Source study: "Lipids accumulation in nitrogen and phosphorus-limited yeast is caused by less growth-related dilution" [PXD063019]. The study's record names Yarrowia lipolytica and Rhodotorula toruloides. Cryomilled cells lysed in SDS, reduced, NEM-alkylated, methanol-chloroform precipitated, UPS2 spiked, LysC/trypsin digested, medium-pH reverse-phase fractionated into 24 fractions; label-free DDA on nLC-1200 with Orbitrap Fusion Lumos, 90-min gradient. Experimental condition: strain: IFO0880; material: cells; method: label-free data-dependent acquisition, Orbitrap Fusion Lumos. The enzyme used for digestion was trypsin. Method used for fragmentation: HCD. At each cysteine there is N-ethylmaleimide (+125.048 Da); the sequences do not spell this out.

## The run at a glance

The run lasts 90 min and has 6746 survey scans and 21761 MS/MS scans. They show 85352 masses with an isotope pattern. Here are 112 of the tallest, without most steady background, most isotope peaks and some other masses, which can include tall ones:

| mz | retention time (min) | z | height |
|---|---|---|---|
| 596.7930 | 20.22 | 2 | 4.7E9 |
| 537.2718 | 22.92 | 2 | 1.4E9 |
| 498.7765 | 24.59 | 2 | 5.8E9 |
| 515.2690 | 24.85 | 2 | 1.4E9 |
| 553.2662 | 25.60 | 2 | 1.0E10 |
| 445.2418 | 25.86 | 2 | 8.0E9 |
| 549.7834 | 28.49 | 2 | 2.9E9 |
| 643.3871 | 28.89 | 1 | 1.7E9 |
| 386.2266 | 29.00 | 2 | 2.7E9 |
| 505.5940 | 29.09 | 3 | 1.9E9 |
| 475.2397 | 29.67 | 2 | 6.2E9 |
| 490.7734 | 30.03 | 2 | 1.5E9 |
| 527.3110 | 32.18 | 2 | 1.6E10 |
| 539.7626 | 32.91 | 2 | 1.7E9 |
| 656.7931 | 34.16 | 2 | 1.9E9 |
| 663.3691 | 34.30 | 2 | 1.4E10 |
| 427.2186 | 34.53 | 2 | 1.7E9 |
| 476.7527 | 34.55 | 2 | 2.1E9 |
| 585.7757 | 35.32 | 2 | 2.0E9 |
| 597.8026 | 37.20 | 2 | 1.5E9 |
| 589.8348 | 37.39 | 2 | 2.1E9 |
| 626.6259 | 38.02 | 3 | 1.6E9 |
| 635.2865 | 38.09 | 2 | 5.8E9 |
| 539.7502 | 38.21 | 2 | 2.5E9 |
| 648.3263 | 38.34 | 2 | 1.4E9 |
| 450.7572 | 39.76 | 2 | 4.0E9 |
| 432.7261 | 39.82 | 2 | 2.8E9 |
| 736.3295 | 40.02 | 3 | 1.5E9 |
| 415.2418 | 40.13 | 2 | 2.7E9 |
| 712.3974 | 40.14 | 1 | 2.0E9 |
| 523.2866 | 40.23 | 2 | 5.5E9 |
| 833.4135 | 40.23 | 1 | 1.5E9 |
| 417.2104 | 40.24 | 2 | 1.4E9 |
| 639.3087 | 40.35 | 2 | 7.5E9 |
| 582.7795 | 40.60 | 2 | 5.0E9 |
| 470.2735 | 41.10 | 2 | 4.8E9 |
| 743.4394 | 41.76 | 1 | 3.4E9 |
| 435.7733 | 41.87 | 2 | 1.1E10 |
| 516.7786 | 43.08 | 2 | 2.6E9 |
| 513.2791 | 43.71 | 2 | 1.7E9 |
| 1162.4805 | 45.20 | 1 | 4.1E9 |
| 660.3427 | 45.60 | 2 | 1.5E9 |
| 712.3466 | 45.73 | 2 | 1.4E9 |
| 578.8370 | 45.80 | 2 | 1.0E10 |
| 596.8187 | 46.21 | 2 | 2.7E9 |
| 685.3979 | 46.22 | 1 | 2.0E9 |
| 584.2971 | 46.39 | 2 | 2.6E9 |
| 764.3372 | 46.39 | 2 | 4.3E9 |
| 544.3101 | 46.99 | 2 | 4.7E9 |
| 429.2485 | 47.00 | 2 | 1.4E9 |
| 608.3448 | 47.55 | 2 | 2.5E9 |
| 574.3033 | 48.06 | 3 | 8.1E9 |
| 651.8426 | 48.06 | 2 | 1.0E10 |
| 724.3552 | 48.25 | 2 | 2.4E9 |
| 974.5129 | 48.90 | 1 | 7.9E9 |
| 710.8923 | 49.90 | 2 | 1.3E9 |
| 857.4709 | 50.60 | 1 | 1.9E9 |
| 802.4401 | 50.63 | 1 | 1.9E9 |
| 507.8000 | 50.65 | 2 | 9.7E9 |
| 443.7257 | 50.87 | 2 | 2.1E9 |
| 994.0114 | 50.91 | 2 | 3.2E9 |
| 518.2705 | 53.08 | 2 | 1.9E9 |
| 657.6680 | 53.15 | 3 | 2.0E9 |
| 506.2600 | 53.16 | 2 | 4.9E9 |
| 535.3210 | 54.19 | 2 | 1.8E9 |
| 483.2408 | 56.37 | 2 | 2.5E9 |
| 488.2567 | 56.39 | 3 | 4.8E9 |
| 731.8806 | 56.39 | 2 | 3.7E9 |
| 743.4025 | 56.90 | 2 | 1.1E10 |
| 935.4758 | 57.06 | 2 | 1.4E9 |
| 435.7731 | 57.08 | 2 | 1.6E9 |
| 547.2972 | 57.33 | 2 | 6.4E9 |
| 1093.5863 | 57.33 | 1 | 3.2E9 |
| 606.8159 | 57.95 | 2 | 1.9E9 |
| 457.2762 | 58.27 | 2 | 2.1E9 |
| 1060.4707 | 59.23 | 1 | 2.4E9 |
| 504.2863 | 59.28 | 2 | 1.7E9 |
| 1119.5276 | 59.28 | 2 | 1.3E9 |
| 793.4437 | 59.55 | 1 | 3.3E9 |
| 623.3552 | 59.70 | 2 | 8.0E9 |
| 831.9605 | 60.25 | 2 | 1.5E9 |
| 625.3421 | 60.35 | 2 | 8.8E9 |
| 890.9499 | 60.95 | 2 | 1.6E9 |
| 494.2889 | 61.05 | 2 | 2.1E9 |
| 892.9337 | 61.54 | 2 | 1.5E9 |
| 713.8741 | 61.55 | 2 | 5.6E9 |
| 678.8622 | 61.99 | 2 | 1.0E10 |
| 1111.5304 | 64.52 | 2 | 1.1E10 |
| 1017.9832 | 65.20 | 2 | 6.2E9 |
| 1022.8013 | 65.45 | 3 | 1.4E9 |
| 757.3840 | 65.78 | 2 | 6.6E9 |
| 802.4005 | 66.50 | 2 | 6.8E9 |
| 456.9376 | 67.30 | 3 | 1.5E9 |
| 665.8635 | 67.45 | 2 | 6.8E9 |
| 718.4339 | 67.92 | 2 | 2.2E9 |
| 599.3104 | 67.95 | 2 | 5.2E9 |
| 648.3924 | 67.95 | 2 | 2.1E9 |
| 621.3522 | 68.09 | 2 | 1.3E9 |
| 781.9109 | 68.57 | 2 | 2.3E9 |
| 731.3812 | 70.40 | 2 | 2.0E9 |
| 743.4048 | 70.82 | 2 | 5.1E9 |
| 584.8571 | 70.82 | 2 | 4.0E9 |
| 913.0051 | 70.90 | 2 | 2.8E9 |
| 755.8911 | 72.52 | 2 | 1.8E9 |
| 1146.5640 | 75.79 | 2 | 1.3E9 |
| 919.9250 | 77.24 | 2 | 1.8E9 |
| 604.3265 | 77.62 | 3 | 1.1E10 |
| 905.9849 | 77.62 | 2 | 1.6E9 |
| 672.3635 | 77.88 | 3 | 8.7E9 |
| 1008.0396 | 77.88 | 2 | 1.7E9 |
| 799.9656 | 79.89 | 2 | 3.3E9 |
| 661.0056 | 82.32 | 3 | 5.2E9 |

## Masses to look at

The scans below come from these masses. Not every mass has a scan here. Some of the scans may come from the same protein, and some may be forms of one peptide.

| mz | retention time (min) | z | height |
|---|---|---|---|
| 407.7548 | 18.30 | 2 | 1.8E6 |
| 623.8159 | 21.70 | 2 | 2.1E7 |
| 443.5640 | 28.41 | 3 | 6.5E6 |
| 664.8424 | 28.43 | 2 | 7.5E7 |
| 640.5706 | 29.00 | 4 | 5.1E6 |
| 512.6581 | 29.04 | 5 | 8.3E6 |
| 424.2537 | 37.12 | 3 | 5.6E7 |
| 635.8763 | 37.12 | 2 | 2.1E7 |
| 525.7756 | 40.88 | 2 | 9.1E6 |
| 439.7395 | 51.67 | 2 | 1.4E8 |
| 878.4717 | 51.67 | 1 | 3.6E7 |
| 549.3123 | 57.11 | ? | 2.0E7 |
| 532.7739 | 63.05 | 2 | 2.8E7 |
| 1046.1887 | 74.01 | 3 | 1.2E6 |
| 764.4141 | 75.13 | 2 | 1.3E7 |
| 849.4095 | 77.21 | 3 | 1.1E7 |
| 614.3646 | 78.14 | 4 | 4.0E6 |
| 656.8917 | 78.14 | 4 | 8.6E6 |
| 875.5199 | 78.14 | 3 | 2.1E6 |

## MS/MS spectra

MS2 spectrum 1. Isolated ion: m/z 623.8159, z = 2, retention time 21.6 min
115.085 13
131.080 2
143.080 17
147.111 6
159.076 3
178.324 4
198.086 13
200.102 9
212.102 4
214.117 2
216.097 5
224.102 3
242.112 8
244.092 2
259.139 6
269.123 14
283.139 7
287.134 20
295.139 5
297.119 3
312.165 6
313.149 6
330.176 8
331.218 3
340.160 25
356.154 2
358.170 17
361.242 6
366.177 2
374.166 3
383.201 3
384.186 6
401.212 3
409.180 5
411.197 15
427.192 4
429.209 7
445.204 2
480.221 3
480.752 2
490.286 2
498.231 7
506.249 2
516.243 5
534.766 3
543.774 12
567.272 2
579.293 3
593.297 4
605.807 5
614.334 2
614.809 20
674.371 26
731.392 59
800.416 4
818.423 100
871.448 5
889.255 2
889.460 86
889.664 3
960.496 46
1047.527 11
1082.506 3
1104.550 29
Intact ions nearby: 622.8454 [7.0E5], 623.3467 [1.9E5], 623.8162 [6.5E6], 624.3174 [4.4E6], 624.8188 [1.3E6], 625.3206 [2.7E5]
Candidate peptides:
1. AAGSAASGPSETIK (0.99)
Labelled peaks:
ion	m/z
a2	115.085
int SA-CO	131.080
b2	143.080
y1	147.111
int SA	159.076
int AGS-H2O	198.086
b3	200.102
int AGS	216.097
int SGP-H2O	224.102
int SGP	242.112
a4	259.139
b4-H2O	269.123
b4	287.134
int ASGP	313.149
a5	330.176
b5-H2O	340.160
b5	358.170
y3	361.242
a6	401.212
b6-H2O	411.197
b6	429.209
y10++	480.752
y4	490.286
b7-H2O	498.231
b7	516.243
y12-H2O++	543.774
y13-H2O++	579.293
parent-H2O++	614.809
y6	674.371
y7	731.392
y8-H2O	800.416
y8	818.423
y9-H2O	871.448
y9	889.460
y10	960.496
y11	1047.527
b13-H2O	1082.506
y12	1104.550

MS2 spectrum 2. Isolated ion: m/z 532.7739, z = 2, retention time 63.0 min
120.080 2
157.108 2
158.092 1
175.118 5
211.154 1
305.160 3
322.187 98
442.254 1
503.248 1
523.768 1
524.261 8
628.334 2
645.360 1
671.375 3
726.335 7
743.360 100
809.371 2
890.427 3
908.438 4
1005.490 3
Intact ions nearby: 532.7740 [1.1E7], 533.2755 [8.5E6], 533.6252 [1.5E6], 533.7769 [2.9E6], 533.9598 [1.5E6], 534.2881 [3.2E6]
Candidate peptides:
1. RVWWDFR (0.99)
Labelled peaks:
ion	m/z
imm. F	120.080
y1-H2O	157.108
y1-NH3	158.092
y1	175.118
y2-NH3	305.160
y2	322.187
b3	442.254
parent-H2O++	523.768
parent-NH3++	524.261
b4	628.334
b5-NH3	726.335
b5	743.360
y5	809.371
b6	890.427
y6	908.438

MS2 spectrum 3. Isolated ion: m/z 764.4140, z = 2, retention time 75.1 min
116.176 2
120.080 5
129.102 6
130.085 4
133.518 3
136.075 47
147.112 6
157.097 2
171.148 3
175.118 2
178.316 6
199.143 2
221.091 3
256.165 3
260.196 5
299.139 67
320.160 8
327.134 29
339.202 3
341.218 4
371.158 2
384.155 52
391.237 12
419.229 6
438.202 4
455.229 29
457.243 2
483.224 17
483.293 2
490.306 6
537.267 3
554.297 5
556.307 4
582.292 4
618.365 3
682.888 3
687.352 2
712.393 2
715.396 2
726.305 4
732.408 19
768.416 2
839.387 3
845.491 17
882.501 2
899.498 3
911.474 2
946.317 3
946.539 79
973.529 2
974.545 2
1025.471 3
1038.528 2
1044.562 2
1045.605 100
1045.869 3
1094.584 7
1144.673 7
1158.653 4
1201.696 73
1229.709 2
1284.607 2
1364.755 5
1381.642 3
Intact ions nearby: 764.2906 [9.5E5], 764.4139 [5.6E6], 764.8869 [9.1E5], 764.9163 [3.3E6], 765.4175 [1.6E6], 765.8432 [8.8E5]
Candidate peptides:
1. YYGVVTLNQVMLK (0.99)
Labelled peaks:
ion	m/z
y1-H2O	129.102
y1-NH3	130.085
imm. Y	136.075
y1	147.112
int GV	157.097
int VV-CO	171.148
int VV	199.143
int YG	221.091
int GVV	256.165
y2	260.196
a2	299.139
int YGV	320.160
b2	327.134
b3	384.155
y3	391.237
int YGVV	419.229
a4	455.229
int TLNQ	457.243
b4	483.224
y4	490.306
a5	554.297
b5	582.292
y5	618.365
y12++	682.888
y6	732.408
y7	845.491
y8	946.539
b9	1038.528
y9	1045.605
y10	1144.673
y11	1201.696
y12	1364.755

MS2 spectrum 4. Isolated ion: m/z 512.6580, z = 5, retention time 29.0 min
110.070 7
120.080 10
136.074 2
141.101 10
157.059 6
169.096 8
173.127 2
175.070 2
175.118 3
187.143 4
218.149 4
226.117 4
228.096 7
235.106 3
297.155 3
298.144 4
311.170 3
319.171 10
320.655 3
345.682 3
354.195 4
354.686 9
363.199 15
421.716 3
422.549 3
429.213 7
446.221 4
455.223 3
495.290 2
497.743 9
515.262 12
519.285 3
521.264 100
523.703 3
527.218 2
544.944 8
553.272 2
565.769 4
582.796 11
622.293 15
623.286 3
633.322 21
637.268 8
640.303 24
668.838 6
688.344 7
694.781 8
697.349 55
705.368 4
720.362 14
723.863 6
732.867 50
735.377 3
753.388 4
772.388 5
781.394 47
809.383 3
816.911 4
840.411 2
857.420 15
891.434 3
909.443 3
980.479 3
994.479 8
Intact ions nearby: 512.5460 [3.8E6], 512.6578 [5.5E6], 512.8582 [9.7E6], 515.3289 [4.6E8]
Candidate peptides:
1. LTHSNSLSSAPAGATGLHHSNSLGSR (0.99)
Labelled peaks:
ion	m/z
imm. H	110.070
int AP-CO	141.101
int SS-H2O	157.059
int AP	169.096
int SS	175.070
y1	175.118
a2	187.143
int PAG	226.117
int APAG	297.155
y3	319.171
b6++	320.655
y12+++	422.549
y8++	429.213
b9-H2O++	455.223
y9++	497.743
y5	519.285
y16+++	521.264
y17+++	544.944
b5	553.272
y11++	582.796
b6-H2O	622.293
b6	640.303
y13++	668.838
y14-H2O++	688.344
y14++	697.349
y7	720.362
y15-H2O++	723.863
y15++	732.867
b7-H2O	735.377
b7	753.388
y16-H2O++	772.388
y16++	781.394
y17++	816.911
b8	840.411
y8	857.420
b9-H2O	909.443
b10-H2O	980.479
y9	994.479

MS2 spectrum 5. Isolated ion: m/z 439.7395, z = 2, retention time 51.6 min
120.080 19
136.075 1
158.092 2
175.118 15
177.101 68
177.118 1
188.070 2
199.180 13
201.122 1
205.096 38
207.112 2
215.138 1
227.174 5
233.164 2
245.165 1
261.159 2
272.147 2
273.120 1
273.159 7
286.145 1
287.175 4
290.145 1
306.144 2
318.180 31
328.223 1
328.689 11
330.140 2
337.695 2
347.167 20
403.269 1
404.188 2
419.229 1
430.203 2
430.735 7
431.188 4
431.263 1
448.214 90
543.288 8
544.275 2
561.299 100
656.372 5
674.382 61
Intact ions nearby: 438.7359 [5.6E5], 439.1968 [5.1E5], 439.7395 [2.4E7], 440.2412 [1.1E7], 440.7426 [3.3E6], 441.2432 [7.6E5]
Candidate peptides:
1. GFLLTGDR (0.99)
Labelled peaks:
ion	m/z
imm. F	120.080
y1-NH3	158.092
y1	175.118
a2	177.101
int LL-CO	199.180
b2	205.096
int LT	215.138
int LL	227.174
int FL-CO	233.164
int FL	261.159
y5-H2O++	272.147
y2-NH3	273.120
y2	290.145
b3	318.180
int LLT	328.223
y6-H2O++	328.689
y3-NH3	330.140
y6++	337.695
y3	347.167
a4	403.269
y4-H2O	430.203
parent-H2O++	430.735
y4-NH3	431.188
b4	431.263
y4	448.214
y5-H2O	543.288
y5-NH3	544.275
y5	561.299
y6-H2O	656.372
y6	674.382

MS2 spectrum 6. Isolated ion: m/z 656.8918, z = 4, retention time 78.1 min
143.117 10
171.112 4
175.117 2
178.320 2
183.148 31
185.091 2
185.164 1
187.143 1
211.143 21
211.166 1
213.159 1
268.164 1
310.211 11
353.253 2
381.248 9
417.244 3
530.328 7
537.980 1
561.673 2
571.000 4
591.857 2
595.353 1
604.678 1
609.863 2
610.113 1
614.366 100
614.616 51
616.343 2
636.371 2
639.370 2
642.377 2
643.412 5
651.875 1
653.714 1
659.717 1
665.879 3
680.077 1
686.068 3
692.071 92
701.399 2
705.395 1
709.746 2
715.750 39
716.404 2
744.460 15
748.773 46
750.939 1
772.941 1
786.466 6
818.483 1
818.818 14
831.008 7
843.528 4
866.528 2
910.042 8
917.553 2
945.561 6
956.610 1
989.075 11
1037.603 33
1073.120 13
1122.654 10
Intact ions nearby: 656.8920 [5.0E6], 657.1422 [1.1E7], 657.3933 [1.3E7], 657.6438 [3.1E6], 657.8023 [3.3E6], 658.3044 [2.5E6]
Candidate peptides:
1. AVPIVAPSASAPRPKPELVTILLER (0.99)
Labelled peaks:
ion	m/z
a2	143.117
b2	171.112
y1	175.117
int PI-CO	183.148
int PS	185.091
int IV-CO	185.164
int PI	211.143
int IV	213.159
b3	268.164
int VPI	310.211
a4	353.253
b4	381.248
y3	417.244
y4	530.328
y10++	591.857
y23++++	614.366
y23++++ iso1	614.616
y5	643.412
y18+++	659.717
y19+++	692.071
y20+++	715.750
y6	744.460
y21+++	748.773
y22+++	786.466
y23+++	818.818
y14++	831.008
y7	843.528
y15++	866.528
y16++	910.042
y17++	945.561
y8	956.610
y18++	989.075
y19++	1037.603
y20++	1073.120
y21++	1122.654

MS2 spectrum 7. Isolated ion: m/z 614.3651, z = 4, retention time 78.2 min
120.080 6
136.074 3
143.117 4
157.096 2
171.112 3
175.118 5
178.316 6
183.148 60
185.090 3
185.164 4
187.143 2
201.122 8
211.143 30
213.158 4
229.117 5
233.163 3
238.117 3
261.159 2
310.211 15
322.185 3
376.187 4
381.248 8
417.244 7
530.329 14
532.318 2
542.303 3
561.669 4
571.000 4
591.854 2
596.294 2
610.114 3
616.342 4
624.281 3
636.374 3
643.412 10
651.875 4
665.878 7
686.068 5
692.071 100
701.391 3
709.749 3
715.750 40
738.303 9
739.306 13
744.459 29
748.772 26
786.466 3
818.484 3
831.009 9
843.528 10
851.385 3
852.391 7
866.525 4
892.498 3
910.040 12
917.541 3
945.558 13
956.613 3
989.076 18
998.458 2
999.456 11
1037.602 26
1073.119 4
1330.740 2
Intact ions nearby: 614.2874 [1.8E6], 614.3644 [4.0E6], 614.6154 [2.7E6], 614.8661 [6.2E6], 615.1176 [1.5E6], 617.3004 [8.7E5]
Against scan 6, this peptide measures about 170.11 Da lighter. The two peak together, so the shorter may have broken off the longer in the ion source. Recurring here: scan 6's y17++, y18++, y19++, y19+++, y20++, y20+++, y21+++ and y22+++. Shifted by that mass: that scan's b4 to 211.143 (b2 here).
Candidate peptides:
1. PIVAPSASAPRPKPELVTILLER (0.99)
Labelled peaks:
ion	m/z
int VA-CO	143.117
int PS-CO	157.096
int VA	171.112
y1	175.118
a2	183.148
int PS	185.090
int IV-CO	185.164
int VT	201.122
b2	211.143
int IV	213.158
b3	310.211
b4	381.248
y3	417.244
y4	530.329
b17+++	571.000
y10++	591.854
parent-NH3++++	610.114
b7	636.374
y5	643.412
y19+++	692.071
y20+++	715.750
y6	744.459
y21+++	748.772
y22+++	786.466
y14++	831.009
y7	843.528
y15++	866.525
y16++	910.040
y17++	945.558
y8	956.613
y18++	989.076
y19++	1037.602
y20++	1073.119

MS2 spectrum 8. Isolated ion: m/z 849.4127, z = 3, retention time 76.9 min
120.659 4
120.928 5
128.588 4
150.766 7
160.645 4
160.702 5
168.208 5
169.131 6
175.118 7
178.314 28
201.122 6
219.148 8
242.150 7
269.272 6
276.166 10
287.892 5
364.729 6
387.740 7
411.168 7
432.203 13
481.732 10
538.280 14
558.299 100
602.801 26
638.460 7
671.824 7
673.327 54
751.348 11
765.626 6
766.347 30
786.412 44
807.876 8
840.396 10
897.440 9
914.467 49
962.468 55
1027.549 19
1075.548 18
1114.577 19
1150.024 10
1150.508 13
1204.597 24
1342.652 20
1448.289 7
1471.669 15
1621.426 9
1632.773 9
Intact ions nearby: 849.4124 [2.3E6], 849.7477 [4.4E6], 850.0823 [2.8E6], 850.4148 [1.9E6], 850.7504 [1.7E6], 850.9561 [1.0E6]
Candidate peptides:
1. NAHAGLSDPVLECSLQLDPNATR (0.99)
Labelled peaks:
ion	m/z
y1	175.118
int LS	201.122
int LQ	242.150
y2	276.166
b9++	432.203
b10++	481.732
b11++	538.280
y5	558.299
b12++	602.801
y11++	671.824
y6	673.327
b14-H2O++	751.348
b8	766.347
y7	786.412
b15-H2O++	807.876
y8-NH3	897.440
y8	914.467
b10	962.468
y9	1027.549
b11	1075.548
y10	1114.577
b12	1204.597
y11	1342.652
y12	1471.669
b15	1632.773

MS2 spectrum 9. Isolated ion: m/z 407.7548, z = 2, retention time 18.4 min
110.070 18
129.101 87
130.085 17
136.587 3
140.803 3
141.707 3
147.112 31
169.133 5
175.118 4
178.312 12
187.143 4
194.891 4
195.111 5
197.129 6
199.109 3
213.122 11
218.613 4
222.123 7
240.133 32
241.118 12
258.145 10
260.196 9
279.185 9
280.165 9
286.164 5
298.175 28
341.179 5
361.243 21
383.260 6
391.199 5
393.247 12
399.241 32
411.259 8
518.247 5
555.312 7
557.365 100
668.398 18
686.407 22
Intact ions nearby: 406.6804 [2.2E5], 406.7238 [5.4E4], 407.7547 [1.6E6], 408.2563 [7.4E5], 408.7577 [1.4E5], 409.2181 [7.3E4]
Candidate peptides:
1. KEPVTIK (0.85)
2. something else (0.15)
Labelled peaks:
ion	m/z
y1-H2O	129.101
y1-NH3	130.085
y1	147.112
int PV-CO	169.133
int PV	197.129
b2-H2O	240.133
b2-NH3	241.118
b2	258.145
y2	260.196
y5++	279.185
int PVT-H2O	280.165
int PVT	298.175
y3	361.243
parent-NH3++	399.241
int PVTI	411.259
b5	555.312
y5	557.365
b6	668.398
y6	686.407

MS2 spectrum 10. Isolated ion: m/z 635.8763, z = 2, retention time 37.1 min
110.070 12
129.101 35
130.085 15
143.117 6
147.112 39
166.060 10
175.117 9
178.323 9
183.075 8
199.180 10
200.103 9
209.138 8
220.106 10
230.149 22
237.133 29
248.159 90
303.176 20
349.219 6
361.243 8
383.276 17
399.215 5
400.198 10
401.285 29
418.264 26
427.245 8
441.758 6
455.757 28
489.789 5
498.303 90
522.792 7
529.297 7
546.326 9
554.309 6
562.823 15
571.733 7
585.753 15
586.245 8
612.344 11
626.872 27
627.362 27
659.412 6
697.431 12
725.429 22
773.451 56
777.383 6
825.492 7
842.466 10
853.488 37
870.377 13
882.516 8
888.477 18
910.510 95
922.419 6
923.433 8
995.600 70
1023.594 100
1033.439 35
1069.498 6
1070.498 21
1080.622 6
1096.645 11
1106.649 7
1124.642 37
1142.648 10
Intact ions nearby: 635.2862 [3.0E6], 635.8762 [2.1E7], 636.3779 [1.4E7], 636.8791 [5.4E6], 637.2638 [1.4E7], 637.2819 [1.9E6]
Candidate peptides:
1. ILRDNIQGITK (0.99)
Labelled peaks:
ion	m/z
y1-H2O	129.101
y1-NH3	130.085
y1	147.112
a2	199.180
y2-H2O	230.149
y2	248.159
y3	361.243
b3	383.276
y4	418.264
b7++	427.245
b8++	455.757
b4	498.303
y9++	522.792
y5-NH3	529.297
y5	546.326
b10-NH3++	554.309
b10++	562.823
b5	612.344
parent-H2O++	626.872
parent-NH3++	627.362
y6	659.412
a6	697.431
b6	725.429
y7	773.451
a7	825.492
b7	853.488
a8	882.516
y8	888.477
b8	910.510
a9	995.600
b9	1023.594
a10	1096.645
b10	1124.642

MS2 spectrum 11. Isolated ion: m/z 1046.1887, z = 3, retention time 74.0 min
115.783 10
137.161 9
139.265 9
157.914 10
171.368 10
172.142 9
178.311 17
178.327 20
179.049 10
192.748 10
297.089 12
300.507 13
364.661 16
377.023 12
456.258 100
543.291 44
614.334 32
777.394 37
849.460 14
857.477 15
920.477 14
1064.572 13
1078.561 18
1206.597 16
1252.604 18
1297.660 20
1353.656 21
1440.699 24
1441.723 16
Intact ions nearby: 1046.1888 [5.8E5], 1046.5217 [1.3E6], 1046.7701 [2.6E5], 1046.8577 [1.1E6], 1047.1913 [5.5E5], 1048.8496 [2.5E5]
Candidate peptides:
1. EQTALFAHLASQTANLSTSSSTLYASPPSR (0.90)
Labelled peaks:
ion	m/z
y4	456.258
y5	543.291
y6	614.334
y7	777.394
b10-H2O	1064.572
y10	1078.561
y12	1252.604
b12	1297.660
y13	1353.656
y14	1440.699

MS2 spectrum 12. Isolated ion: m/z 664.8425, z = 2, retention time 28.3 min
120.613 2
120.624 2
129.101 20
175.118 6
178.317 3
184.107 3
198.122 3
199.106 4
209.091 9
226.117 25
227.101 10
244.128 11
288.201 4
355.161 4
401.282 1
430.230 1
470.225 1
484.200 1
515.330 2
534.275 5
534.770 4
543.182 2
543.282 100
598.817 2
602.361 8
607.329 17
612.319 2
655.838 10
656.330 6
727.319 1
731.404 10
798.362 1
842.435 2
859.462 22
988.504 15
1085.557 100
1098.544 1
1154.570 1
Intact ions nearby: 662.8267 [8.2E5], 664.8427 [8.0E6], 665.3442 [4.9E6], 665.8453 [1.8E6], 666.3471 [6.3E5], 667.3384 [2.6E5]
Candidate peptides:
1. DKPEQESNILR (0.99)
Labelled peaks:
ion	m/z
y1	175.118
b2-H2O	226.117
b2-NH3	227.101
b2	244.128
y2	288.201
b6-H2O++	355.161
y3	401.282
y7++	430.230
b4	470.225
int PEQE	484.200
y4	515.330
y9-H2O++	534.275
y9-NH3++	534.770
y9++	543.282
y10-NH3++	598.817
y5	602.361
y10++	607.329
parent-H2O++	655.838
parent-NH3++	656.330
b6	727.319
y6	731.404
y7-NH3	842.435
y7	859.462
y8	988.504
y9	1085.557
b10	1154.570

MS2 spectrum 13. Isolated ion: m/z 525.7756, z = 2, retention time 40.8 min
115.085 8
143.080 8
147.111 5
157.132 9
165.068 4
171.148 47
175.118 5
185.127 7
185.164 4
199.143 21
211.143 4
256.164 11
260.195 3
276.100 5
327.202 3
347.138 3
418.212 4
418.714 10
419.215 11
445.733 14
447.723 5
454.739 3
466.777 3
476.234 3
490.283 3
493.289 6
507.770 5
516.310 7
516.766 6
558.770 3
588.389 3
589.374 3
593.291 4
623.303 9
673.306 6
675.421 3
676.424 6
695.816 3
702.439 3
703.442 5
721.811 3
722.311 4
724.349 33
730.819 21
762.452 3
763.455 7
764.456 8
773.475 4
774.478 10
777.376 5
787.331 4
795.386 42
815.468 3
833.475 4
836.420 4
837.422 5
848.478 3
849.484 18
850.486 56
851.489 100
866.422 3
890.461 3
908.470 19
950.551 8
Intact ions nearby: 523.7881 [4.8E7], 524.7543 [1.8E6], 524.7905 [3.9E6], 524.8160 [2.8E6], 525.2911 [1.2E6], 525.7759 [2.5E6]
Candidate peptides:
1. AALATFEAEK (0.99)
Labelled peaks:
ion	m/z
a2	115.085
b2	143.080
y1	147.111
b3	256.164
b4	327.202
y8-H2O++	445.733
y8++	454.739
y4	476.234
parent-H2O++	516.766
y5	623.303
y6	724.349
y7-H2O	777.376
y7	795.386
y8-H2O	890.461
y8	908.470

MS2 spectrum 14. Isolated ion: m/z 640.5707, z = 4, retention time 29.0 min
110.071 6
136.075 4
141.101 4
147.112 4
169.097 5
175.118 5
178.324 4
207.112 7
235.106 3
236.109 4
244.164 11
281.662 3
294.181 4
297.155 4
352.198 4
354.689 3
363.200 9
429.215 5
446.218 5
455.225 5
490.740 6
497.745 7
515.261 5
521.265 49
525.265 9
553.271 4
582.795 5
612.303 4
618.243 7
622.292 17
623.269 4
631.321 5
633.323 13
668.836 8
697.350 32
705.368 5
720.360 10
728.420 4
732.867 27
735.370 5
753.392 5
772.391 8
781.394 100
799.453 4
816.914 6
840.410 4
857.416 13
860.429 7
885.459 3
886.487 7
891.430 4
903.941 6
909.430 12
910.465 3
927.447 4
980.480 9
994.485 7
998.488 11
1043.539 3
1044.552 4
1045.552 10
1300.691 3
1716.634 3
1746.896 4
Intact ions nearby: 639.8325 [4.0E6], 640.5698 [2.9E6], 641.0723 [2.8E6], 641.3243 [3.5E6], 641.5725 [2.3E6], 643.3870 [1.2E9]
The same neutral mass as scan 4, in a different charge state and at about the same time. Shared peaks include that scan's y9++, y11++, y13++, y14++, y15++, y16++, y16+++ and y17++.
Candidate peptides:
1. LTHSNSLSSAPAGATGLHHSNSLGSR (0.99)
Labelled peaks:
ion	m/z
imm. H	110.071
int AP-CO	141.101
int AP	169.097
y1	175.118
int APAG	297.155
b3	352.198
y8++	429.215
b9-H2O++	455.225
b10-H2O++	490.740
y9++	497.745
y16+++	521.265
b5	553.271
y11++	582.795
b13++	612.303
b6-H2O	622.292
b6-NH3	623.269
y6	633.323
y13++	668.836
y14++	697.350
y7	720.360
y15++	732.867
b7-H2O	735.370
b7	753.392
y16-H2O++	772.391
y16++	781.394
y17++	816.914
b8	840.410
y8	857.416
y18++	860.429
y19++	903.941
b9-H2O	909.430
b9	927.447
b10-H2O	980.480
y9	994.485
b10	998.488

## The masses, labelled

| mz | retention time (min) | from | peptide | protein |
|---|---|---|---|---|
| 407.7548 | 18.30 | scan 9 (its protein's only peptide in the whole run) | KEPVTIK | Rho GDP-dissociation inhibitor (A0A511KHY5) (rests on one peptide) |
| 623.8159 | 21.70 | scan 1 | AAGSAASGPSETIK | Pol II transcription elongation factor (A0A2T0A8N5) |
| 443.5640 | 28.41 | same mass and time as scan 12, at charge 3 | DKPEQESNILR | CBF/Mak21 family-domain containing protein (A0A2T0AGQ8) |
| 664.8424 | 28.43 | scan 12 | DKPEQESNILR | CBF/Mak21 family-domain containing protein (A0A2T0AGQ8) |
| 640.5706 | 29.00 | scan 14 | LTHSNSLSSAPAGATGLHHSNSLGSR | BY PROTMAP: gi|472587919|gb|EMS25415.1| high-glucose-regulated protein 8 [Rhodosporidium toruloides NP11] gi|647401579|emb|CDR47920.1| RHTO0S15e03664g1_1 [Rhodosporidium toruloides] (A0A0K3CLQ6) |
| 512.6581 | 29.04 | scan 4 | LTHSNSLSSAPAGATGLHHSNSLGSR | BY PROTMAP: gi|472587919|gb|EMS25415.1| high-glucose-regulated protein 8 [Rhodosporidium toruloides NP11] gi|647401579|emb|CDR47920.1| RHTO0S15e03664g1_1 [Rhodosporidium toruloides] (A0A0K3CLQ6) |
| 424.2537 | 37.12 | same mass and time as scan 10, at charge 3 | ILRDNIQGITK | Histone H4 (A0A511KE98) |
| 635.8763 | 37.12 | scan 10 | ILRDNIQGITK | Histone H4 (A0A511KE98) |
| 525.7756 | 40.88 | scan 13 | AALATFEAEK | RNA recognition motif-type RNA-binding protein (A0A2T0AAF8) |
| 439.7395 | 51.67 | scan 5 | GFLLTGDR | RNA recognition motif-type RNA-binding protein (A0A2T0AAF8) |
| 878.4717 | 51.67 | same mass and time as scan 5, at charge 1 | GFLLTGDR | RNA recognition motif-type RNA-binding protein (A0A2T0AAF8) |
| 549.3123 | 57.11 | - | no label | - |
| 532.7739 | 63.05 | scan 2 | RVWWDFR | RNA recognition motif-type RNA-binding protein (A0A2T0AAF8) |
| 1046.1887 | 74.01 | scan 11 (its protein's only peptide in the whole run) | EQTALFAHLASQTANLSTSSSTLYASPPSR | Ubiquitin-conjugating enzyme/RWD-like protein (A0A2T0AGJ0) (rests on one peptide) |
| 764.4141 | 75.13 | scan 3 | YYGVVTLNQVMLK | CBF/Mak21 family-domain containing protein (A0A2T0AGQ8) |
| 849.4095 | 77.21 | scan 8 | NAHAGLSDPVLECSLQLDPNATR | Pol II transcription elongation factor (A0A2T0A8N5) |
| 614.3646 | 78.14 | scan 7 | PIVAPSASAPRPKPELVTILLER | CBF/Mak21 family-domain containing protein (A0A2T0AGQ8) |
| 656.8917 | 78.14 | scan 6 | AVPIVAPSASAPRPKPELVTILLER | CBF/Mak21 family-domain containing protein (A0A2T0AGQ8) |
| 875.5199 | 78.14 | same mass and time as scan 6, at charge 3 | AVPIVAPSASAPRPKPELVTILLER | CBF/Mak21 family-domain containing protein (A0A2T0AGQ8) |

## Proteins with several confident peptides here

- Scans 1 and 8: 2 peptides of Pol II transcription elongation factor (AAT19DRAFT_14716, A0A2T0A8N5). These scans cover residues 530-552 and 746-759 of its 1414 residues.
- Scans 2, 5 and 13: 3 peptides of RNA recognition motif-type RNA-binding protein (AAT19DRAFT_14009, A0A2T0AAF8). These scans cover residues 68-75, 147-153 and 344-353 of its 366 residues.
- Scans 3, 6, 7 and 12: 4 peptides of CBF/Mak21 family-domain containing protein (AAT19DRAFT_12600, A0A2T0AGQ8). These scans cover residues 219-243, 439-449 and 542-554 of its 1161 residues.